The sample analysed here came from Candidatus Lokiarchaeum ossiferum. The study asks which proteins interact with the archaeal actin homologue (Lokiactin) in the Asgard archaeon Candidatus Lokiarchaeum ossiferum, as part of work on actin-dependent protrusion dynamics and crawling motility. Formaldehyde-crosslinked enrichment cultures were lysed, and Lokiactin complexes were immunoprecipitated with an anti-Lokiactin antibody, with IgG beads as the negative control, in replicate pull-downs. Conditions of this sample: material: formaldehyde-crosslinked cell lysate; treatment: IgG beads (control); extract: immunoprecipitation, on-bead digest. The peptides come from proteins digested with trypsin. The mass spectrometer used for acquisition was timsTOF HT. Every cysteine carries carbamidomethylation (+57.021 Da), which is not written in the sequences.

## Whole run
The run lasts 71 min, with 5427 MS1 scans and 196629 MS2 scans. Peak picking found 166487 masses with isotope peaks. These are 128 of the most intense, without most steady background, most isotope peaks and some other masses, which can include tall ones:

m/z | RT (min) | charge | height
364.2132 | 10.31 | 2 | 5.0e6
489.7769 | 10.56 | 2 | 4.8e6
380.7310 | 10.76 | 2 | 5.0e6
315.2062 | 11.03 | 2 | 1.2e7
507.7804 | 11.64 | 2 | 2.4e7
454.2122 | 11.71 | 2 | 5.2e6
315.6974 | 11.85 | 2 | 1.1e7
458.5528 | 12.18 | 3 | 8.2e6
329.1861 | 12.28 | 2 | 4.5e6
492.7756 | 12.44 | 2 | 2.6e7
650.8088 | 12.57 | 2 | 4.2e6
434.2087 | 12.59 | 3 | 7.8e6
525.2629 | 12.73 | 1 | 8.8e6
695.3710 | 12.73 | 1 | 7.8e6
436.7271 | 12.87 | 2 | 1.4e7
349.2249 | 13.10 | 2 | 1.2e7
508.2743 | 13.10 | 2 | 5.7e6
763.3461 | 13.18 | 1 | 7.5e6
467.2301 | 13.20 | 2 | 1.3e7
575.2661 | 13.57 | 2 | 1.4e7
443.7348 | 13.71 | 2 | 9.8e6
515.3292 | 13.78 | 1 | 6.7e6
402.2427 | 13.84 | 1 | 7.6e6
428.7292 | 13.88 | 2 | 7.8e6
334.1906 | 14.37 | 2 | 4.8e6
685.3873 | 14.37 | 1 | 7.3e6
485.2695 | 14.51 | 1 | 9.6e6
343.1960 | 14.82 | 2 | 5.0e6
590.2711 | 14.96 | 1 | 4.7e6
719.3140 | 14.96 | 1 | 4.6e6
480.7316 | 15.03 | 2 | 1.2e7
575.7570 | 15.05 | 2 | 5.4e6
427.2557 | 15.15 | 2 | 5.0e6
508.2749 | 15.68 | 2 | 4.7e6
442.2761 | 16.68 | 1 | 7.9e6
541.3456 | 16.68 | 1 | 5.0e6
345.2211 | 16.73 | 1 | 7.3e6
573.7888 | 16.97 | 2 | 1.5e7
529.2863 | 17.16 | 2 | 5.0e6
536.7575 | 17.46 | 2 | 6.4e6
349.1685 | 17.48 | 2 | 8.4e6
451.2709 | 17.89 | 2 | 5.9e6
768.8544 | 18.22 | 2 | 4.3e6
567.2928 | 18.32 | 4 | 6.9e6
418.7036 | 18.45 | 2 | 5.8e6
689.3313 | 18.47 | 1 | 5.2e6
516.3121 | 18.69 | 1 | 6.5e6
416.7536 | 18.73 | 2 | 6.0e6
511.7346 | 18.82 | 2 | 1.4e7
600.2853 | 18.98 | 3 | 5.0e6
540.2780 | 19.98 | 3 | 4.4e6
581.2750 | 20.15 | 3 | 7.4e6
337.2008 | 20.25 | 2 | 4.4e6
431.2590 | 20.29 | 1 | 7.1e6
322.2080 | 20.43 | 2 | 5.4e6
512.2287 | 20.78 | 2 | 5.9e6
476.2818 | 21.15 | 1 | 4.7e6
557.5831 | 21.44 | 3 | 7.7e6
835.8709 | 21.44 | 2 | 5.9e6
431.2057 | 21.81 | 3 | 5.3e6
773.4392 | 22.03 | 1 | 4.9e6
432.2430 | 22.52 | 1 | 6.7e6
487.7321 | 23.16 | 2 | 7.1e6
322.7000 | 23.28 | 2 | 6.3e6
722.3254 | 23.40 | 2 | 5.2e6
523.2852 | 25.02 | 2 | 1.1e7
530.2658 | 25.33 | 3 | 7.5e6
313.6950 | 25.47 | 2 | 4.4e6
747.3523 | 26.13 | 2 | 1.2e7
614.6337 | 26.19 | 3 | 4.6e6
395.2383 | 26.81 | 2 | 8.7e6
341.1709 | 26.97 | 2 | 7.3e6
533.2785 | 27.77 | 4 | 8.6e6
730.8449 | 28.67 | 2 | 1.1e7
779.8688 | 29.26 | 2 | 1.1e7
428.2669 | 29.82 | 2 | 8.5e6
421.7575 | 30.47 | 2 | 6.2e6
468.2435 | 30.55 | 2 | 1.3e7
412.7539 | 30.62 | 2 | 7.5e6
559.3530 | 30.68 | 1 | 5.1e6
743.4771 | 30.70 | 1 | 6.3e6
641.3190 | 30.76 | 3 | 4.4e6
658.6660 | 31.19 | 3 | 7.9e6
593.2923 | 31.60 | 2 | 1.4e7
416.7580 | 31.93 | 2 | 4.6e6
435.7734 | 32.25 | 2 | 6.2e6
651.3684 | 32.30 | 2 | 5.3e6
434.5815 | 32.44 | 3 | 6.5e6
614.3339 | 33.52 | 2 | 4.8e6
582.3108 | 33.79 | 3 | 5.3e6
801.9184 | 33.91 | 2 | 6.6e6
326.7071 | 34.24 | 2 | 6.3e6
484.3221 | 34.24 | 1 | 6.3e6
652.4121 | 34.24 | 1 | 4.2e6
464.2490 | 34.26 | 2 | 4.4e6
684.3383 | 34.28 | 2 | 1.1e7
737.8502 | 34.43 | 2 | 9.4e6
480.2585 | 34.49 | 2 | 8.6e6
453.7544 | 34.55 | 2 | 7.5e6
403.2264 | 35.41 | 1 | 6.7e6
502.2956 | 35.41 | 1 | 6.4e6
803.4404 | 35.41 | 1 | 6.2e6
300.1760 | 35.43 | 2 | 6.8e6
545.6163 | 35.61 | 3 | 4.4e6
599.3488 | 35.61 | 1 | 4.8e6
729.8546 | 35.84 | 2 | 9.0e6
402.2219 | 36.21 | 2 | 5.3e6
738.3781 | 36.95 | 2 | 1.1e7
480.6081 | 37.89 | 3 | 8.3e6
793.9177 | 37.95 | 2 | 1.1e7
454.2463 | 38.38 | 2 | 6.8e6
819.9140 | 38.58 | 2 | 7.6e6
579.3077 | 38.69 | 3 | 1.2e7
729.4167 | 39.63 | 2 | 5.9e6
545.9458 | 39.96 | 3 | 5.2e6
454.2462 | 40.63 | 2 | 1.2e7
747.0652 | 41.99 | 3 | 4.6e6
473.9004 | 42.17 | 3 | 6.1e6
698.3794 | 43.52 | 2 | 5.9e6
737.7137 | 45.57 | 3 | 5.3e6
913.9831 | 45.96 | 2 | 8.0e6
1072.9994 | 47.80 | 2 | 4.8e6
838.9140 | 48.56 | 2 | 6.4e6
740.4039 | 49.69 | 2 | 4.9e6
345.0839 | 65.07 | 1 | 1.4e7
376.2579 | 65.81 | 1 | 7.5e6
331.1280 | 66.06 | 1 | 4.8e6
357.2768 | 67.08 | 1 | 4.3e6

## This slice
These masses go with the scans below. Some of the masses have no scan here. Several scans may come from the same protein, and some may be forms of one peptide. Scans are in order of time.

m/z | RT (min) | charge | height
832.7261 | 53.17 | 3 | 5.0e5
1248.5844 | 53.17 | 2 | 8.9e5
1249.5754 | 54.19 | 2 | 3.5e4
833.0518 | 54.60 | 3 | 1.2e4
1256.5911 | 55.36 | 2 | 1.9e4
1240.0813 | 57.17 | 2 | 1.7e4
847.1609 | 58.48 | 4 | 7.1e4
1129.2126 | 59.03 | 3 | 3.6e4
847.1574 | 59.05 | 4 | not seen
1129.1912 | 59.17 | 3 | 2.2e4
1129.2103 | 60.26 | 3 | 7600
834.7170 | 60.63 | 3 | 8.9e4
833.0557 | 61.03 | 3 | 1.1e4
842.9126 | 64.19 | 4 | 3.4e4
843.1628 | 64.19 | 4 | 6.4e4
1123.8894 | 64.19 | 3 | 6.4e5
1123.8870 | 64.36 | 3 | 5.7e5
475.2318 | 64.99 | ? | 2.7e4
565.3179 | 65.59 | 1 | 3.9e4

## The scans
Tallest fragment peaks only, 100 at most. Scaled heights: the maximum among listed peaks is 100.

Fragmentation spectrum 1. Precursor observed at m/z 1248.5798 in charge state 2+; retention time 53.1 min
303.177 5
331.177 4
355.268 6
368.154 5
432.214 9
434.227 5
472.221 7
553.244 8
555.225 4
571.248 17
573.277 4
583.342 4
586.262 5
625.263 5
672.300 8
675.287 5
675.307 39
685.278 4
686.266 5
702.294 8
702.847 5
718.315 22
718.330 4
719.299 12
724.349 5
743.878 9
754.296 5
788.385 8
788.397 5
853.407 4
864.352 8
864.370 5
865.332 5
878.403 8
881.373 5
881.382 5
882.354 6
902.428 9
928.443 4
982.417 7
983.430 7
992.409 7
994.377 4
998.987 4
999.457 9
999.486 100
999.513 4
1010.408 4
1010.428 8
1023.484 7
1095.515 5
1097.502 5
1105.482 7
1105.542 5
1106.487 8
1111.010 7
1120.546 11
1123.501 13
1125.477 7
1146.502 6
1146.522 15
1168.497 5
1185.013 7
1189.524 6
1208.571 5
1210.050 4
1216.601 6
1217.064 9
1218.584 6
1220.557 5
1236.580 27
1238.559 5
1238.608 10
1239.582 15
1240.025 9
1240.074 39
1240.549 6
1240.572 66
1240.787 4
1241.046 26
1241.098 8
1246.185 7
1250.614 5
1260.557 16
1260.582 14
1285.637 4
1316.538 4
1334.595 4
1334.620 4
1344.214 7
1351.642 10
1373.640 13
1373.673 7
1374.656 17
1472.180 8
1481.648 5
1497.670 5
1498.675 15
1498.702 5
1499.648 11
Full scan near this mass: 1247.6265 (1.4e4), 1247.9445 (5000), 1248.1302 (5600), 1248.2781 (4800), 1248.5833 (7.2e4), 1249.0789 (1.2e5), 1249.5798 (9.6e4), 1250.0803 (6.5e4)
Fragment assignments: {"y2+": 303.177, "y3+": 432.214, "y5+": 675.307, "y6+": 788.385, "y7+": 902.428, "y8+": 999.486, "y9+": 1146.522, "y10+": 1260.557, "y11+": 1373.640, "y12++": 743.878, "y16++": 998.987, "b5+": 571.248, "b6+": 718.315, "b7+": 881.382, "b8+": 1010.428, "b9+": 1123.501, "b10+": 1236.580, "b12+": 1497.670, "y18-H2O++": 1111.010, "b3-H2O+": 368.154, "b5-H2O+": 553.244, "b7-NH3+": 864.352, "b8-H2O+": 992.409, "b9-H2O+": 1105.482, "b9-NH3+": 1106.487, "b10-H2O+": 1218.584, "a9+": 1095.515, "parent-H2O++": 1239.582, "parent-NH3++": 1240.074, "int. LNM(ox)P": 472.221, "parent-NH3++ iso1": 1240.572}
Assignment: EQQNAFYEILNM(ox)PNLNEEQR - 99%

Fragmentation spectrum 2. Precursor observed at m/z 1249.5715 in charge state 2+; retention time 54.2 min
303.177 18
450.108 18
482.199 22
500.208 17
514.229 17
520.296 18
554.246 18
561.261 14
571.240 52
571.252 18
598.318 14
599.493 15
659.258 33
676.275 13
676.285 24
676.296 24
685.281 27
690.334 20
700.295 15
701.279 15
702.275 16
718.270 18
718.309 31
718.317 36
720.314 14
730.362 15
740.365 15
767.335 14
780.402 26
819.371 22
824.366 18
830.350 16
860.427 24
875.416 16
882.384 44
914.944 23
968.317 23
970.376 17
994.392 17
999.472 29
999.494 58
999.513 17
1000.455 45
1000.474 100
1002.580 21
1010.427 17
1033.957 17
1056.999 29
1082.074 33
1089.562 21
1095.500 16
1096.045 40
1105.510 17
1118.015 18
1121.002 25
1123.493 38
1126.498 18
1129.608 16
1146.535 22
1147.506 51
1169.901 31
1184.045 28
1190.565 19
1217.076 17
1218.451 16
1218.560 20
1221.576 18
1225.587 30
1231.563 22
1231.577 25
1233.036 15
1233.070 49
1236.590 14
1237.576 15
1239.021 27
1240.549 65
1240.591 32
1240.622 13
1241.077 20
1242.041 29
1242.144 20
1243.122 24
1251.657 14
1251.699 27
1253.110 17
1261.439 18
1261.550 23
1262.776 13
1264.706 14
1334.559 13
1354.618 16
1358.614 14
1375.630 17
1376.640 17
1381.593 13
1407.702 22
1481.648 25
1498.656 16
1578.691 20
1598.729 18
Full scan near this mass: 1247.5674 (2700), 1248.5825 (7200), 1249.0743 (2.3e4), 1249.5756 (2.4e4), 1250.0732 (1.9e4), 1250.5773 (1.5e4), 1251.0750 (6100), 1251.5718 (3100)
Fragment assignments: {"y2+": 303.177, "y4+": 561.261, "y5+": 676.285, "y8+": 1000.474, "y9+": 1147.506, "y10+": 1261.550, "y16++": 999.472, "b4+": 500.208, "b5+": 571.252, "b6+": 718.317, "b8+": 1010.427, "b9+": 1123.493, "b10+": 1236.590, "y5-NH3+": 659.258, "y13-H2O+": 1598.729, "b4-H2O+": 482.199, "b6-H2O+": 700.295, "b6-NH3+": 701.279, "b9-H2O+": 1105.510, "b10-H2O+": 1218.560, "parent-CH4SO++": 1217.076, "parent-NH3++": 1240.549, "b6-NH3+ iso1": 702.275}
Assignment: EQQNAFYEILNM(ox)PNLN(deam)EEQR picked at isotope +1 - 80%

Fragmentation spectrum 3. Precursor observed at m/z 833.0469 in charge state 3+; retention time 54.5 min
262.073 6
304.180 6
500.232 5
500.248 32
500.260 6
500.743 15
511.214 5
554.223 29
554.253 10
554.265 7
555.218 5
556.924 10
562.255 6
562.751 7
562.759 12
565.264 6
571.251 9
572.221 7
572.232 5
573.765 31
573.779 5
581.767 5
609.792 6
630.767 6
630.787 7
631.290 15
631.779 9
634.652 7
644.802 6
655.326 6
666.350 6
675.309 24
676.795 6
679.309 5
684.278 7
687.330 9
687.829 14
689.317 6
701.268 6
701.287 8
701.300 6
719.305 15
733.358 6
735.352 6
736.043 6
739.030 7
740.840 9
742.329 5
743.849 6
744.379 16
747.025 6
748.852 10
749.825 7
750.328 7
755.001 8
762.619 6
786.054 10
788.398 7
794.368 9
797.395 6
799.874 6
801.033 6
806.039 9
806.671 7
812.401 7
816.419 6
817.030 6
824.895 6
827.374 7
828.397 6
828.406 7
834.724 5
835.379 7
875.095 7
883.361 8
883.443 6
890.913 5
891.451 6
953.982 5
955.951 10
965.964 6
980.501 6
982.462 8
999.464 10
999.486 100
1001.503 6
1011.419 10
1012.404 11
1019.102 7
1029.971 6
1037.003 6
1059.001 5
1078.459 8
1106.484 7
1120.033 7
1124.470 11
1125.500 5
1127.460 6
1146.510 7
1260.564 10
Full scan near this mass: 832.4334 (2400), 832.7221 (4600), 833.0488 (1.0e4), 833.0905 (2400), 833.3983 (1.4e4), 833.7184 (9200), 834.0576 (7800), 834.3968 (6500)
Fragment assignments: {"y5+": 675.309, "y6+": 788.398, "y8+": 999.486, "y8++": 500.248, "y9+": 1146.510, "y9++": 573.765, "y10+": 1260.564, "y10++": 630.787, "y11++": 687.330, "y18++": 1120.033, "y18+++": 747.025, "b5+": 572.232, "b6+": 719.305, "b8+": 1011.419, "y8-NH3+": 982.462, "y11-CH4SO++": 655.326, "y12-NH3++": 735.352, "y13-NH3++": 799.874, "b5-H2O+": 554.223, "b6-H2O+": 701.287, "b9-H2O+": 1106.484, "parent-NH3+++": 827.374, "y11++ iso1": 687.829}
Assignment: EQ(deam)QNAFYEILNM(ox)PNLNEEQR - 40% / EQQN(deam)AFYEILNM(ox)PNLNEEQR - 35% / EQQ(deam)NAFYEILNM(ox)PNLNEEQR - 20%
Localization is not certain.

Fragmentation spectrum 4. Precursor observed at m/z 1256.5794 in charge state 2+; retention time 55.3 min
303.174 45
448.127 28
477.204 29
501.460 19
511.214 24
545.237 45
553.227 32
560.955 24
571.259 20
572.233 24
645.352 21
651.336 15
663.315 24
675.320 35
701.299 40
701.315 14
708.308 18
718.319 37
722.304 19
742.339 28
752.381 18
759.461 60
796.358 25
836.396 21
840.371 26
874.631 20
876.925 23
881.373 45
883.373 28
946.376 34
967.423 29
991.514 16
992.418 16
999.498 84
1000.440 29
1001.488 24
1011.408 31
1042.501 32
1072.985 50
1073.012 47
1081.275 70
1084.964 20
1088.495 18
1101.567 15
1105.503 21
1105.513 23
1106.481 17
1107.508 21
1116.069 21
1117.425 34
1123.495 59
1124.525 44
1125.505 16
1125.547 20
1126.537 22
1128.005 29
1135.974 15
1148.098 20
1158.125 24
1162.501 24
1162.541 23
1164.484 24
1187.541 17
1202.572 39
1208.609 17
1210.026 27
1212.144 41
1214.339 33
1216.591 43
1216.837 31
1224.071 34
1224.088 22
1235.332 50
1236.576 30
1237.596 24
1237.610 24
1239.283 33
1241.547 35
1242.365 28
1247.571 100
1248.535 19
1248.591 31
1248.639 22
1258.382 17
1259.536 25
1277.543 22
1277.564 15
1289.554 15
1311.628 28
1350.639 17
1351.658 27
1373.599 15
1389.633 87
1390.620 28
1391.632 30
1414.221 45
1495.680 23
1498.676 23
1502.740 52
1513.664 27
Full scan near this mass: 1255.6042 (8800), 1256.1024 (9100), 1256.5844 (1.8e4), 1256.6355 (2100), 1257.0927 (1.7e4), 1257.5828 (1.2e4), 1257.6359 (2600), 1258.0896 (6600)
Fragment assignments: nothing assigned
Assignment: no peptide assigned

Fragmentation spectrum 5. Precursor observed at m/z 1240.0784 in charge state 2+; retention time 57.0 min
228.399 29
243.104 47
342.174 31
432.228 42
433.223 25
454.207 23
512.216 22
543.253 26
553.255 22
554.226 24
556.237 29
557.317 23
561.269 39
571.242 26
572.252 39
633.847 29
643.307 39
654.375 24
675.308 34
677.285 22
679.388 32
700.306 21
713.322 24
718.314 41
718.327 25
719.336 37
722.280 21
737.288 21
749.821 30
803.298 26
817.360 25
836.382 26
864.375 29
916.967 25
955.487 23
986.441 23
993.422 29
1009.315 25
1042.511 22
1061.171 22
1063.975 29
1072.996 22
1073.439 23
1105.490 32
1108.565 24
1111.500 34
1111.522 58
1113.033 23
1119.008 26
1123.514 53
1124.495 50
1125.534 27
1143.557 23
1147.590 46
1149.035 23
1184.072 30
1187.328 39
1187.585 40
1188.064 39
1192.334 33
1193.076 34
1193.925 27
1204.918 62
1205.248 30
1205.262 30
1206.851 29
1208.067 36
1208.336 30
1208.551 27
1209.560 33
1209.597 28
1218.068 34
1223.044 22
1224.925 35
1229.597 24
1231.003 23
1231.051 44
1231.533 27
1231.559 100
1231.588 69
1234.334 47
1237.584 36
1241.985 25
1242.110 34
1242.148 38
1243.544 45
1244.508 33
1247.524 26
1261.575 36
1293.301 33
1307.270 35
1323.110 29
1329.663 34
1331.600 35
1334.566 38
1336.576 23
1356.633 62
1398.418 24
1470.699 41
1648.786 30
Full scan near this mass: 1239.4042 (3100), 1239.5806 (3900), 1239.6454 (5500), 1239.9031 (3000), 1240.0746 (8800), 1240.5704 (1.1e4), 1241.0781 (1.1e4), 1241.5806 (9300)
Fragment assignments: {"y3+": 432.228, "y4+": 561.269, "y5+": 675.308, "y10+": 1243.544, "y11+": 1356.633, "y18++": 1111.522, "b5+": 571.242, "b6+": 718.314, "b9+": 1123.514, "y4-H2O+": 543.253, "y9-H2O+": 1111.500, "b5-NH3+": 554.226, "b6-H2O+": 700.306, "b7-NH3+": 864.375, "b8-NH3+": 993.422, "b9-H2O+": 1105.490, "parent-CH4SO++": 1208.067, "parent-H2O++": 1231.051, "parent-NH3++": 1231.559}
Assignment: EQQNAFYEILNM(ox)PN(-nh3)LNEEQR - 20% / EQQNAFYEILN(-nh3)M(ox)PNLNEEQR - 15%
Localization is not certain.

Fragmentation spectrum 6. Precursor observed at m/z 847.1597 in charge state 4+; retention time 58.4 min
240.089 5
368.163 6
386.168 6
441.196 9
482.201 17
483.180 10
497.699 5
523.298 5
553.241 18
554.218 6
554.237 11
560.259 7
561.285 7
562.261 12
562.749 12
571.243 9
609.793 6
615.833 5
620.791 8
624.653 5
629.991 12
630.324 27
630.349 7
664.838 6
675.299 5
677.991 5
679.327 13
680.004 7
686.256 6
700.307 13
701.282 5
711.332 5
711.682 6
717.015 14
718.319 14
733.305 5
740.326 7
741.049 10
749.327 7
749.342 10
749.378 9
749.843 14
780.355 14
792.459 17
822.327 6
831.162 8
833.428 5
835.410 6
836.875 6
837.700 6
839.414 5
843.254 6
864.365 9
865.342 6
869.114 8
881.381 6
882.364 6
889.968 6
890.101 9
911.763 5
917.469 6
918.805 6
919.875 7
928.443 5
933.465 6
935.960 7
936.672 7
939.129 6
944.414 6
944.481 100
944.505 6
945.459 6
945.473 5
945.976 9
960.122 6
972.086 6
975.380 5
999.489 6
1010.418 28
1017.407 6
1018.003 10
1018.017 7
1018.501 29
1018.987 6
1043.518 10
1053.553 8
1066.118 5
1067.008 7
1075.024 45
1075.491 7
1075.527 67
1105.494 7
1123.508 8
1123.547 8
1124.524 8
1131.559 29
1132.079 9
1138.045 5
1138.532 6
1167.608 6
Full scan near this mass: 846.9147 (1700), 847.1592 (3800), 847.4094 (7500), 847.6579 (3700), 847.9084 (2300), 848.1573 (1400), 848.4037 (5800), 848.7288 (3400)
Fragment assignments: {"y7+": 792.459, "y16++": 944.481, "y16+++": 629.991, "y17++": 1018.003, "y18++": 1075.024, "y18+++": 717.015, "y19++": 1131.559, "y21+++": 835.410, "b3+": 386.168, "b5+": 571.243, "b6+": 718.319, "b7+": 881.381, "b8+": 1010.418, "b9+": 1123.508, "y9-NH3++": 523.298, "y16-NH3++": 935.960, "b3-H2O+": 368.163, "b4-H2O+": 482.201, "b4-NH3+": 483.180, "b5-H2O+": 553.241, "b5-NH3+": 554.218, "b6-H2O+": 700.307, "b6-NH3+": 701.282, "b7-NH3+": 864.365, "b9-H2O+": 1105.494, "y16+++ iso1": 630.324, "y17++ iso1": 1018.501, "y18++ iso1": 1075.527}
Assignment: EQQNAFYEILNM(ox)PN(deam)LNEEQRNGFIQSLK picked at isotope +1 - 85%

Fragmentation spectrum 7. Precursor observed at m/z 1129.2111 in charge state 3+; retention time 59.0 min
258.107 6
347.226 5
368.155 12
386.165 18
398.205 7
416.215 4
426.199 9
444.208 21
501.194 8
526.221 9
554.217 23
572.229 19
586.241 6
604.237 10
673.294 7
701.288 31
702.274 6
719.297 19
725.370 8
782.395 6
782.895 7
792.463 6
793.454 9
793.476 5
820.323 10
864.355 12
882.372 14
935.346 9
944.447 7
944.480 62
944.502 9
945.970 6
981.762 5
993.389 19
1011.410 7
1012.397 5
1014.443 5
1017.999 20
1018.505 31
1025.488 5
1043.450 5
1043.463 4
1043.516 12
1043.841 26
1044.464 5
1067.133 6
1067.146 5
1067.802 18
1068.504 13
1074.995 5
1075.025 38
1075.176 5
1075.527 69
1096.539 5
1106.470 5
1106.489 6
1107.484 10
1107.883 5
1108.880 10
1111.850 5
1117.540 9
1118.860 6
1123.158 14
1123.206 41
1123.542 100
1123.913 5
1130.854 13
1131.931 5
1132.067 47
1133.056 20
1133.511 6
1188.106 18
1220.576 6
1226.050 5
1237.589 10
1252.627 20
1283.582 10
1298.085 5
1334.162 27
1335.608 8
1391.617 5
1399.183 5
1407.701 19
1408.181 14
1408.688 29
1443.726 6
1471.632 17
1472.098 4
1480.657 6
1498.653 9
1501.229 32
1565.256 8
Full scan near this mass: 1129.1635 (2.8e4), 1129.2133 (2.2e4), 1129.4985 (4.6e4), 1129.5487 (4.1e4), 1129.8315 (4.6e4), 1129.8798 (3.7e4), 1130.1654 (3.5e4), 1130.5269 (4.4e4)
Fragment assignments: {"y3+": 347.226, "y7+": 792.463, "y12++": 725.370, "y13++": 782.395, "y16++": 944.480, "y17++": 1017.999, "y18++": 1075.025, "y20++": 1188.106, "y21++": 1252.627, "y22++": 1334.162, "y23++": 1407.701, "b2+": 258.107, "b3+": 386.165, "b4+": 501.194, "b5+": 572.229, "b6+": 719.297, "b7+": 882.372, "b8+": 1011.410, "b10+": 1237.589, "b12+": 1498.653, "y23-NH3++": 1399.183, "b3-H2O+": 368.155, "b5-H2O+": 554.217, "b6-H2O+": 701.288, "b6-NH3+": 702.274, "b7-H2O+": 864.355, "b8-H2O+": 993.389, "b9-H2O+": 1106.470, "b12-H2O+": 1480.657, "parent-H2O+++": 1123.206, "parent-NH3+++": 1123.542, "y13++ iso1": 782.895, "y17++ iso1": 1018.505, "y18++ iso1": 1075.527}
Assignment: EQQN(deam)AFYEILNM(ox)PNLNEEQRN(deam)GFIQSLK - 85% / EQQN(deam)AFYEILNM(ox)PNLNEEQ(deam)RNGFIQSLK - 5%
Localization is not certain.

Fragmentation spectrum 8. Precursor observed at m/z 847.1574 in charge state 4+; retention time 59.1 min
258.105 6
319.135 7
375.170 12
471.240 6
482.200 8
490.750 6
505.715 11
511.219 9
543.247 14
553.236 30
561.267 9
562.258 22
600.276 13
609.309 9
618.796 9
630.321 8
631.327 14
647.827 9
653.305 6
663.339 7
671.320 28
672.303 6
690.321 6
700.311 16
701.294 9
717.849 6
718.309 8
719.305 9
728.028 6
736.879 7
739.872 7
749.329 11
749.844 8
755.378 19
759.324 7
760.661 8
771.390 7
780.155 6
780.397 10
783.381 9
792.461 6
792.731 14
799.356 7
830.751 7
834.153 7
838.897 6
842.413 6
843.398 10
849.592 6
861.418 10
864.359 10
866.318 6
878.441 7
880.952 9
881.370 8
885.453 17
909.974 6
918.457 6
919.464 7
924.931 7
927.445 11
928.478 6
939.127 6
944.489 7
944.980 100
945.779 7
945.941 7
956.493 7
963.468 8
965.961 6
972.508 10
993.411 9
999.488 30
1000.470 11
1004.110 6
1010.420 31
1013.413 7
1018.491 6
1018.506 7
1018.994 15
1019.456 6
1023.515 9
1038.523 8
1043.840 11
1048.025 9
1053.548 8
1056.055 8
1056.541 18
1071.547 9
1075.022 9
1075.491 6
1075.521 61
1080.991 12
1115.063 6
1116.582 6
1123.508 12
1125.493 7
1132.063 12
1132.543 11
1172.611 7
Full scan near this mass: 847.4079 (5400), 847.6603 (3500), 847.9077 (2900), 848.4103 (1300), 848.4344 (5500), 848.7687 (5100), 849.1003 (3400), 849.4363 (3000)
Fragment assignments: {"y7+": 792.461, "y16++": 944.980, "y16+++": 630.321, "y17++": 1018.491, "y18++": 1075.521, "y19++": 1132.063, "y20+++": 792.731, "y23+++": 939.127, "b2+": 258.105, "b6+": 718.309, "b7+": 881.370, "b8+": 1010.420, "b9+": 1123.508, "b4-H2O+": 482.200, "b5-H2O+": 553.236, "b6-H2O+": 700.311, "b6-NH3+": 701.294, "b7-NH3+": 864.359, "b8-NH3+": 993.411, "a6+": 690.321, "int. LNM(ox)": 375.170, "int. AFYE": 511.219}
Assignment: EQQNAFYEILNM(ox)PNLN(deam)EEQRN(deam)GFIQSLK - 30% / EQQNAFYEILNM(ox)PN(deam)LNEEQRN(deam)GFIQSLK - 25% / EQQNAFYEILNM(ox)PNLNEEQ(deam)RN(deam)GFIQSLK - 15%
Localization is not certain.

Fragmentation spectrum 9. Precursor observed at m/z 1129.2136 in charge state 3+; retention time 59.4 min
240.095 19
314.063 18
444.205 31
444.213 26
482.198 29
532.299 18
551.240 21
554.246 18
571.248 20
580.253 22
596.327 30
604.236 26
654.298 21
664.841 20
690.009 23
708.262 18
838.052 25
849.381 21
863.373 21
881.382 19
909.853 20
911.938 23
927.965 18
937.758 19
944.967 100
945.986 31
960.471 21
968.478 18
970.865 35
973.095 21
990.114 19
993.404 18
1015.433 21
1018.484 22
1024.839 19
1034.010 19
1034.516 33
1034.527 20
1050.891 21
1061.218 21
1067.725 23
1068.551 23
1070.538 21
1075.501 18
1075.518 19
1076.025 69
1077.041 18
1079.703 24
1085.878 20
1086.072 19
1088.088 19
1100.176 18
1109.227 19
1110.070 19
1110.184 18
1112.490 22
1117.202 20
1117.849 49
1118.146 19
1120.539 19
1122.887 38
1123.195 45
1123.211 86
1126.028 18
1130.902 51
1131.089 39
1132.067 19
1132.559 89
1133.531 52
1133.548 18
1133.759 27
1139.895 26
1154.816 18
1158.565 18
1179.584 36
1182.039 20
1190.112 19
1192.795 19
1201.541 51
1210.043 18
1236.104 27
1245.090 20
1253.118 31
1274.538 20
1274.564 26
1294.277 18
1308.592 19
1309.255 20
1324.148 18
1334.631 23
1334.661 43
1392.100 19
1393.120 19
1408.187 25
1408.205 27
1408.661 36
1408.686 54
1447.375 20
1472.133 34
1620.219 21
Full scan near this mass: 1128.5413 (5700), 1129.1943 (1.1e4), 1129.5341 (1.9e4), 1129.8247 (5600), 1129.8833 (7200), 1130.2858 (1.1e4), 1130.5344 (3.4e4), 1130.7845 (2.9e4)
Fragment assignments: {"y9++": 532.299, "y10++": 596.327, "y16++": 944.967, "y17++": 1018.484, "y18++": 1075.518, "y19++": 1132.067, "y21++": 1253.118, "y22++": 1334.661, "y23++": 1408.187, "b5+": 571.248, "b7+": 881.382, "b27++": 1620.219, "y20-H2O++": 1179.584, "b2-H2O+": 240.095, "b4-H2O+": 482.198, "b7-H2O+": 863.373, "b8-NH3+": 993.404, "parent-H2O+++": 1123.195, "y23++ iso1": 1408.686}
Assignment: EQQNAFYEILNM(ox)PN(deam)LNEEQRN(deam)GFIQSLK - 25% / EQQNAFYEILNM(ox)PNLN(deam)EEQRN(deam)GFIQSLK - 20% / EQQNAFYEILNM(ox)PNLNEEQ(deam)RN(deam)GFIQSLK - 5% / EQQNAFYEILNM(ox)PNLNEEQRN(deam)GFIQ(deam)SLK - 5%
Localization is not certain.

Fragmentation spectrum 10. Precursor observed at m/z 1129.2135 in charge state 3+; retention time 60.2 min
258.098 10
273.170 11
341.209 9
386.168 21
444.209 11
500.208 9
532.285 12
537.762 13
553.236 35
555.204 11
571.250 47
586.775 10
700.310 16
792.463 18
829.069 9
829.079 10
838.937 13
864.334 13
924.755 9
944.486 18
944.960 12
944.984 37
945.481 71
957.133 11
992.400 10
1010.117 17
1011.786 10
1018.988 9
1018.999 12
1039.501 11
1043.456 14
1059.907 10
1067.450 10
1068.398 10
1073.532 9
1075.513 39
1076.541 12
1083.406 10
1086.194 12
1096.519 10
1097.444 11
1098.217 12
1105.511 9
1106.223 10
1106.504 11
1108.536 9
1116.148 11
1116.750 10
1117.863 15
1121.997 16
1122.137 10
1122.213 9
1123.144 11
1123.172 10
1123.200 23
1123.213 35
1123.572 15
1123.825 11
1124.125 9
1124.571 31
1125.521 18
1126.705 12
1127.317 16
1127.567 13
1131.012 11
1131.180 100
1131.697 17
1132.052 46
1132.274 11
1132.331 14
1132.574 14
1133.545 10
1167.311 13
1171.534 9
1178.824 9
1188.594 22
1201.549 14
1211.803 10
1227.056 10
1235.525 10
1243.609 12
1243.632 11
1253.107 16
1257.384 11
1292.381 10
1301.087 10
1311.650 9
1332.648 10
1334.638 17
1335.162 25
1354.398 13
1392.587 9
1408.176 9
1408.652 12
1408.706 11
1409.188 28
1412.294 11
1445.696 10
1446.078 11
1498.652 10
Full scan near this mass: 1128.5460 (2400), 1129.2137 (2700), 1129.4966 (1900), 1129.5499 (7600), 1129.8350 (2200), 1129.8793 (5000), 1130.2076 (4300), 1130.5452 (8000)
Fragment assignments: {"y7+": 792.463, "y14++": 838.937, "y16++": 944.486, "y18++": 1075.513, "y19++": 1132.052, "y20++": 1188.594, "y21++": 1253.107, "y22++": 1334.638, "y23++": 1408.176, "y27+++": 1086.194, "b3+": 386.168, "b4+": 500.208, "b5+": 571.250, "b12+": 1498.652, "b5-H2O+": 553.236, "b6-H2O+": 700.310, "b8-H2O+": 992.400, "b9-H2O+": 1105.511, "parent-H2O+++": 1123.200, "y16++ iso1": 944.984, "y16++ iso2": 945.481}
Assignment: EQQNAFYEILN(deam)M(ox)PNLNEEQRN(deam)GFIQSLK - 40% / EQQNAFYEILNM(ox)PN(deam)LNEEQRN(deam)GFIQSLK - 30%
Localization is not certain.

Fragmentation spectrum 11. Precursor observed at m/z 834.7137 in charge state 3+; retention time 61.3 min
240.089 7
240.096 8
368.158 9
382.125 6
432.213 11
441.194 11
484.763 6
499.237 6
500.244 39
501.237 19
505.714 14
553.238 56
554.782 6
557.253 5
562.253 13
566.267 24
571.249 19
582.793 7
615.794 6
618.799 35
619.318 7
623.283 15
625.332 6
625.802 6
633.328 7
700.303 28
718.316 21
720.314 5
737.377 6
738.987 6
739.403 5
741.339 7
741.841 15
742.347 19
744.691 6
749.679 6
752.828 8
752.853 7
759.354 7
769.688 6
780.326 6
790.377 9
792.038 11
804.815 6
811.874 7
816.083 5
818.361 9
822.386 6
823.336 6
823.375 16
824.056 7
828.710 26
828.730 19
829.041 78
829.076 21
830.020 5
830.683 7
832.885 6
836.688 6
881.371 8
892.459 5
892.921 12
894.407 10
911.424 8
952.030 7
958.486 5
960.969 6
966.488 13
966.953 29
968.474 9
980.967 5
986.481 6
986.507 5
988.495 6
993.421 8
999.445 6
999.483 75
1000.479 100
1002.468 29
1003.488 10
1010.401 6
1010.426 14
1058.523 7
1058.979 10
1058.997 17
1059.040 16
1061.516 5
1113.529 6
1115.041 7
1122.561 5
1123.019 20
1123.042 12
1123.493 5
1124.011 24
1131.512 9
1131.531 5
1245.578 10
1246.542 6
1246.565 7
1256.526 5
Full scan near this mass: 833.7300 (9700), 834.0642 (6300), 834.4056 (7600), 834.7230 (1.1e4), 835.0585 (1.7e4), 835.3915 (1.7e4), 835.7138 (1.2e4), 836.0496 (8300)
Fragment assignments: nothing assigned
Assignment: no confident match

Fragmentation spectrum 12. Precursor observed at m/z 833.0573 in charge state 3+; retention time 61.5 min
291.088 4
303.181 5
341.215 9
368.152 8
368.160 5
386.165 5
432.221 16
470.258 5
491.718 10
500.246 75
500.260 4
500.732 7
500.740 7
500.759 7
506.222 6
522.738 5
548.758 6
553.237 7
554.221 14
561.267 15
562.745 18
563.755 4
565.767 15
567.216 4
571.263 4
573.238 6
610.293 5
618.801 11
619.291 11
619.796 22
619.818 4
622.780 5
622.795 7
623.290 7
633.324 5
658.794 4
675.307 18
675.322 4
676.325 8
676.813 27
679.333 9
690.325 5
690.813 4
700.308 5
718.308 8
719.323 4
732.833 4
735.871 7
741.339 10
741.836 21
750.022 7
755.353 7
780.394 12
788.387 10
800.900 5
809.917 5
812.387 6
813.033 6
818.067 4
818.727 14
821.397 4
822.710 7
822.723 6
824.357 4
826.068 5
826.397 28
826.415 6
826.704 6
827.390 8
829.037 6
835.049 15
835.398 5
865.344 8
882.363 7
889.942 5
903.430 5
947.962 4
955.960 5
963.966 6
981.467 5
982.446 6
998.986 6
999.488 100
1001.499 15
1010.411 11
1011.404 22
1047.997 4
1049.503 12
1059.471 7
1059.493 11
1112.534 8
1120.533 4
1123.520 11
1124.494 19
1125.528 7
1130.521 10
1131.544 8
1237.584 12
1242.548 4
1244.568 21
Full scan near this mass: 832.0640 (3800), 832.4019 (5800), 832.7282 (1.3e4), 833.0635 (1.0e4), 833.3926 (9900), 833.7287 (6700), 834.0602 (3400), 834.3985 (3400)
Fragment assignments: {"y2+": 303.181, "y3+": 432.221, "y4+": 561.267, "y5+": 675.307, "y6+": 788.387, "y8+": 999.488, "y8++": 500.246, "y16++": 998.986, "b3+": 386.165, "b6+": 718.308, "b8+": 1010.411, "b9+": 1123.520, "y8-H2O+": 981.467, "y8-NH3+": 982.446, "y10-H2O+": 1242.548, "b3-H2O+": 368.160, "b5-H2O+": 553.237, "b5-NH3+": 554.221, "b6-H2O+": 700.308, "a6+": 690.325, "parent-H2O+++": 826.704}
Assignment: EQQNAFYEILNM(ox)PNLNEEQR picked at isotope +1 - 35% / EQQN(deam)AFYEILNM(ox)PNLNEEQR - 10%
Deamidation and a 13C precursor both add about 1 Da.

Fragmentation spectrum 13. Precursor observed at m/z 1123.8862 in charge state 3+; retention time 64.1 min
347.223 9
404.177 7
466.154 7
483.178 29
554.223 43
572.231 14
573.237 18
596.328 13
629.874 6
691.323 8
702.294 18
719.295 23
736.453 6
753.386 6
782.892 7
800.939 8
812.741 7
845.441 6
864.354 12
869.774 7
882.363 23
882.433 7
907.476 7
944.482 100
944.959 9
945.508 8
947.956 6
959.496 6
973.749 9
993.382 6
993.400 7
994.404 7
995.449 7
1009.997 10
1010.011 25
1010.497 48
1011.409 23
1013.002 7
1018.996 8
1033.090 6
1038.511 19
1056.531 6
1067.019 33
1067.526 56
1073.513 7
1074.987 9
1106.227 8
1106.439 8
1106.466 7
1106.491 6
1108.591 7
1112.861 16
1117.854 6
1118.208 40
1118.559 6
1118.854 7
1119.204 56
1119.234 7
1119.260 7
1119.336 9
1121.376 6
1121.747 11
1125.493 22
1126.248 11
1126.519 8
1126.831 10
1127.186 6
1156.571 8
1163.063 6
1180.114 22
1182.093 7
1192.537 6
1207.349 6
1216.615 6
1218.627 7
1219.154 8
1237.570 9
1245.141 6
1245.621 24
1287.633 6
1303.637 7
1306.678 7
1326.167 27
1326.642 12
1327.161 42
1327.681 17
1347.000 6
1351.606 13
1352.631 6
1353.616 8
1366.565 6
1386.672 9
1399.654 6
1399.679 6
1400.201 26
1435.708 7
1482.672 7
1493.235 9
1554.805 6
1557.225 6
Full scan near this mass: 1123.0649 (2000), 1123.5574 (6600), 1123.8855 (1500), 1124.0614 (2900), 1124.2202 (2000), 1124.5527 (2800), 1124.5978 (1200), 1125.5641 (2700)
Fragment assignments: {"y3+": 347.223, "y8+": 907.476, "y10++": 596.328, "y16++": 944.482, "y17++": 1009.997, "y18++": 1067.019, "y20++": 1180.114, "y22++": 1326.167, "y23++": 1399.679, "b5+": 572.231, "b6+": 719.295, "b7+": 882.363, "b8+": 1011.409, "b10+": 1237.570, "b11+": 1351.606, "b12+": 1482.672, "b4-H2O+": 483.178, "b5-H2O+": 554.223, "b7-H2O+": 864.354, "b8-H2O+": 993.400, "b9-H2O+": 1106.491, "parent-H2O+++": 1117.854, "parent-NH3+++": 1118.208, "b8-H2O+ iso1": 994.404, "y18++ iso1": 1067.526}
Assignment: EQQN(deam)AFYEILNMPNLNEEQRN(deam)GFIQSLK - 30% / EQQ(deam)NAFYEILNMPNLNEEQRN(deam)GFIQSLK - 20% / EQ(deam)QNAFYEILNMPNLNEEQRN(deam)GFIQSLK - 15% / EQQN(deam)AFYEILNMPNLNEEQRNGFIQ(deam)SLK - 5%
Localization is not certain.

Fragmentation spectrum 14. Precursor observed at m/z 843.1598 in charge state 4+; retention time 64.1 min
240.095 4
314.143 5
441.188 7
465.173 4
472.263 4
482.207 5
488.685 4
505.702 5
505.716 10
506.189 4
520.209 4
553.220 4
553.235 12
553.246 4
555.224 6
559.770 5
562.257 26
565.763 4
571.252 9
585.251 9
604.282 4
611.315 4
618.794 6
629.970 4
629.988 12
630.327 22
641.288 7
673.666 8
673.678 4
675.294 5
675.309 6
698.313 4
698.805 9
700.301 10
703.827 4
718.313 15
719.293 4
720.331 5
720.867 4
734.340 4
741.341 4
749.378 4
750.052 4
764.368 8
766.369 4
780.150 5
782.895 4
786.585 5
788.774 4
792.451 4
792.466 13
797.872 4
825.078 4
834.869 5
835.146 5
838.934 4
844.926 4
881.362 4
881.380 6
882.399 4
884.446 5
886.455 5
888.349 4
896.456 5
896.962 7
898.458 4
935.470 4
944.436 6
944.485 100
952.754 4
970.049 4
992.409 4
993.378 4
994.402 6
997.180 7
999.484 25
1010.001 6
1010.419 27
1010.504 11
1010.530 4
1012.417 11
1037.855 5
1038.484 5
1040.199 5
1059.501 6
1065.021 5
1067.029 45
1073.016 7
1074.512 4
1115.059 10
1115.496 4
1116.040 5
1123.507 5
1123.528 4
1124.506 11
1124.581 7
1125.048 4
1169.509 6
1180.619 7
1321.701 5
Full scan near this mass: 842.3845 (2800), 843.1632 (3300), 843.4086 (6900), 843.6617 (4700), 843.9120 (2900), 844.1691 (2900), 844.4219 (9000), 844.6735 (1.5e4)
Fragment assignments: {"y7+": 792.466, "y14++": 838.934, "y16++": 944.485, "y16+++": 629.988, "y17++": 1010.001, "y17+++": 673.666, "y18++": 1067.029, "y19+++": 749.378, "y22+++": 884.446, "y26+++": 1037.855, "b5+": 571.252, "b6+": 718.313, "b7+": 881.380, "b8+": 1010.419, "b9+": 1123.507, "y16-H2O++": 935.470, "y19-NH3++": 1115.059, "b2-H2O+": 240.095, "b4-H2O+": 482.207, "b5-H2O+": 553.235, "b6-H2O+": 700.301, "b8-H2O+": 992.409, "b8-NH3+": 993.378, "int. QNA": 314.143, "y16+++ iso1": 630.327, "y17++ iso1": 1010.504, "b9+ iso1": 1124.506}
Assignment: EQQNAFYEILNMPNLN(deam)EEQRNGFIQSLK picked at isotope +1 - 55% / EQQNAFYEILNMPN(deam)LNEEQRNGFIQSLK picked at isotope +1 - 15% / EQQNAFYEILN(deam)MPNLNEEQRN(deam)GFIQSLK - 15%

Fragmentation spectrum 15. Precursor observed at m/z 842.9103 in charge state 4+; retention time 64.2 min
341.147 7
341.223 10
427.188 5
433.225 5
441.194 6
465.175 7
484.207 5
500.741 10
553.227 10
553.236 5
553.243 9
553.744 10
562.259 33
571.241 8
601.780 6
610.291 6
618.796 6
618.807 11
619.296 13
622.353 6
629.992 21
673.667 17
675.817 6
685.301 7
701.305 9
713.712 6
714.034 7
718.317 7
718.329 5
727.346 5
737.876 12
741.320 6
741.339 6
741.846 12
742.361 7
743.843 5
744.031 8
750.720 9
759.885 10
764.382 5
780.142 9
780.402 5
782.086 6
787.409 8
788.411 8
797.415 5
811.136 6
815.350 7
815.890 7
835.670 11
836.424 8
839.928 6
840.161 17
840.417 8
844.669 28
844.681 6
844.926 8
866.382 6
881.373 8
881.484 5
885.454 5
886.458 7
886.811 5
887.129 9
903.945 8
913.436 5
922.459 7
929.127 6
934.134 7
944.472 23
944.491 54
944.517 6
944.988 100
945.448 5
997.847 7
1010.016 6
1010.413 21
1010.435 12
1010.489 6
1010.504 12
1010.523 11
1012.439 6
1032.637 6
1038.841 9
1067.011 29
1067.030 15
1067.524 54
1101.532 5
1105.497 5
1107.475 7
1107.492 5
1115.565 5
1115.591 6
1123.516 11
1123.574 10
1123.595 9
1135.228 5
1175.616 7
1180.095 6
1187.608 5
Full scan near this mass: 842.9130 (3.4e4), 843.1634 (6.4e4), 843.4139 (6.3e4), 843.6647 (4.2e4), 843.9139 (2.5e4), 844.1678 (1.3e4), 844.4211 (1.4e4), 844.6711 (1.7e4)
Relative to scan 1, this peptide measures about 872.47 Da heavier. Recurring here: scan 1's b5+, b6+, b7+, b8+ and b9+. Shifted by that mass, divided by the ion's charge: scan 1's y12++ to 1180.095 (y20++ here).
Fragment assignments: {"y16++": 944.491, "y16+++": 629.992, "y17++": 1010.016, "y17+++": 673.667, "y18++": 1067.030, "y19++": 1123.574, "y20++": 1180.095, "b5+": 571.241, "b6+": 718.317, "b7+": 881.373, "b8+": 1010.413, "b9+": 1123.516, "b5-H2O+": 553.236, "b9-H2O+": 1105.497, "y16++ iso1": 944.988}
Assignment: EQQNAFYEILNMPNLNEEQRN(deam)GFIQSLK - 55% / EQQNAFYEILNMPNLN(deam)EEQRNGFIQSLK - 10% / EQQNAFYEILNMPN(deam)LNEEQRNGFIQSLK - 10% / EQQNAFYEILNMPNLNEEQRNGFIQ(deam)SLK - 5%
Localization is not certain.

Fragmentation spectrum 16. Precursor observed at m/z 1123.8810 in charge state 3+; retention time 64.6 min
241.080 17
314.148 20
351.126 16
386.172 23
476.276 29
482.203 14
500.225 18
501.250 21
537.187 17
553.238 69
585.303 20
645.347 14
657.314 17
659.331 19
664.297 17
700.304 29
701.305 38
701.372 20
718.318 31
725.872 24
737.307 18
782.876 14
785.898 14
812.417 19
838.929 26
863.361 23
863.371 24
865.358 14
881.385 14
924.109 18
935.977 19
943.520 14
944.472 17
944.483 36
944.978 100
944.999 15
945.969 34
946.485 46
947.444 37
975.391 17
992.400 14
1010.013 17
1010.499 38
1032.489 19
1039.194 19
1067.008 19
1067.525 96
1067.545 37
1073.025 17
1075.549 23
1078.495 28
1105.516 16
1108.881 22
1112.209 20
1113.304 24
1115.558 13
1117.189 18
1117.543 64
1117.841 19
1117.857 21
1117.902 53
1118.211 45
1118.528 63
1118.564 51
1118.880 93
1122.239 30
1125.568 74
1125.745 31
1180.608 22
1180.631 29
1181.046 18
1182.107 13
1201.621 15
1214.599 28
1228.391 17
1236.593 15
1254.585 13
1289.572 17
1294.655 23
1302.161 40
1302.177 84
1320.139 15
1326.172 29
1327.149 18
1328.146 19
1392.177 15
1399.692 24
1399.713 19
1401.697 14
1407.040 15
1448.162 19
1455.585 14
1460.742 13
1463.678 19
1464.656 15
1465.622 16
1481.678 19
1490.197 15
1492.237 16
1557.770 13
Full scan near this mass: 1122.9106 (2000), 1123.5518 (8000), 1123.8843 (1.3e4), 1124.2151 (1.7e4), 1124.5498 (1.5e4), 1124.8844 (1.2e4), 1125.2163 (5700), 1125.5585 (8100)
Fragment assignments: nothing assigned
Assignment: none found

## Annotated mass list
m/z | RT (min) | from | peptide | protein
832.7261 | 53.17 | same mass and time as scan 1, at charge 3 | EQQNAFYEILNM(ox)PNLNEEQR | spa of Staphylococcus aureus, a contaminant
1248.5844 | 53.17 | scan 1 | EQQNAFYEILNM(ox)PNLNEEQR | spa of Staphylococcus aureus, a contaminant
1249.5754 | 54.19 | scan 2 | EQQNAFYEILNM(ox)PNLN(deam)EEQR picked at isotope +1 (uncertain) | spa of Staphylococcus aureus, a contaminant, if the peptide is right
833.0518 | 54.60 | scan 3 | EQ(deam)QNAFYEILNM(ox)PNLNEEQR (site uncertain) | spa of Staphylococcus aureus, a contaminant
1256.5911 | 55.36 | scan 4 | unknown | -
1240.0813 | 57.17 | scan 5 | EQQNAFYEILNM(ox)PN(-nh3)LNEEQR (only a guess) | spa of Staphylococcus aureus, a contaminant, if the peptide is right
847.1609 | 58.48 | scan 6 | EQQNAFYEILNM(ox)PN(deam)LNEEQRNGFIQSLK picked at isotope +1 | spa of Staphylococcus aureus, a contaminant
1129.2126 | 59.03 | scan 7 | EQQN(deam)AFYEILNM(ox)PNLNEEQRN(deam)GFIQSLK (site uncertain) | spa of Staphylococcus aureus, a contaminant
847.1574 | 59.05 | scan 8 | EQQNAFYEILNM(ox)PNLN(deam)EEQRN(deam)GFIQSLK (only a guess) | spa of Staphylococcus aureus, a contaminant, if the peptide is right
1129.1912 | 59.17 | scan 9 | EQQNAFYEILNM(ox)PN(deam)LNEEQRN(deam)GFIQSLK (only a guess) | spa of Staphylococcus aureus, a contaminant, if the peptide is right
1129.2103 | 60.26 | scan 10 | EQQNAFYEILN(deam)M(ox)PNLNEEQRN(deam)GFIQSLK (only a guess) | spa of Staphylococcus aureus, a contaminant, if the peptide is right
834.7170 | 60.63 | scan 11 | unknown | -
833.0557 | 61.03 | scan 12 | EQQNAFYEILNM(ox)PNLNEEQR picked at isotope +1 (only a guess) | spa of Staphylococcus aureus, a contaminant, if the peptide is right
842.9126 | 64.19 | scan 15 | EQQNAFYEILNMPNLNEEQRN(deam)GFIQSLK (uncertain) | spa of Staphylococcus aureus, a contaminant, if the peptide is right
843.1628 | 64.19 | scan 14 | EQQNAFYEILNMPNLN(deam)EEQRNGFIQSLK picked at isotope +1 (uncertain) | spa of Staphylococcus aureus, a contaminant, if the peptide is right
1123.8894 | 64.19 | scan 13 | EQQN(deam)AFYEILNMPNLNEEQRN(deam)GFIQSLK (only a guess) | spa of Staphylococcus aureus, a contaminant, if the peptide is right
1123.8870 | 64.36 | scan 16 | unknown | -
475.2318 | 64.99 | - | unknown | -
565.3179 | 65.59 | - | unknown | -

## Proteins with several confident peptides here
- Scans 1, 3, 6 and 7: 2 peptides of Immunoglobulin G-binding protein A (spa, P38507, Staphylococcus aureus), a common contaminant. These scans cover residues 161-188 of its 508 residues. Scans 2, 5, 8, 9, 10, 12, 13, 14 and 15 may belong here too.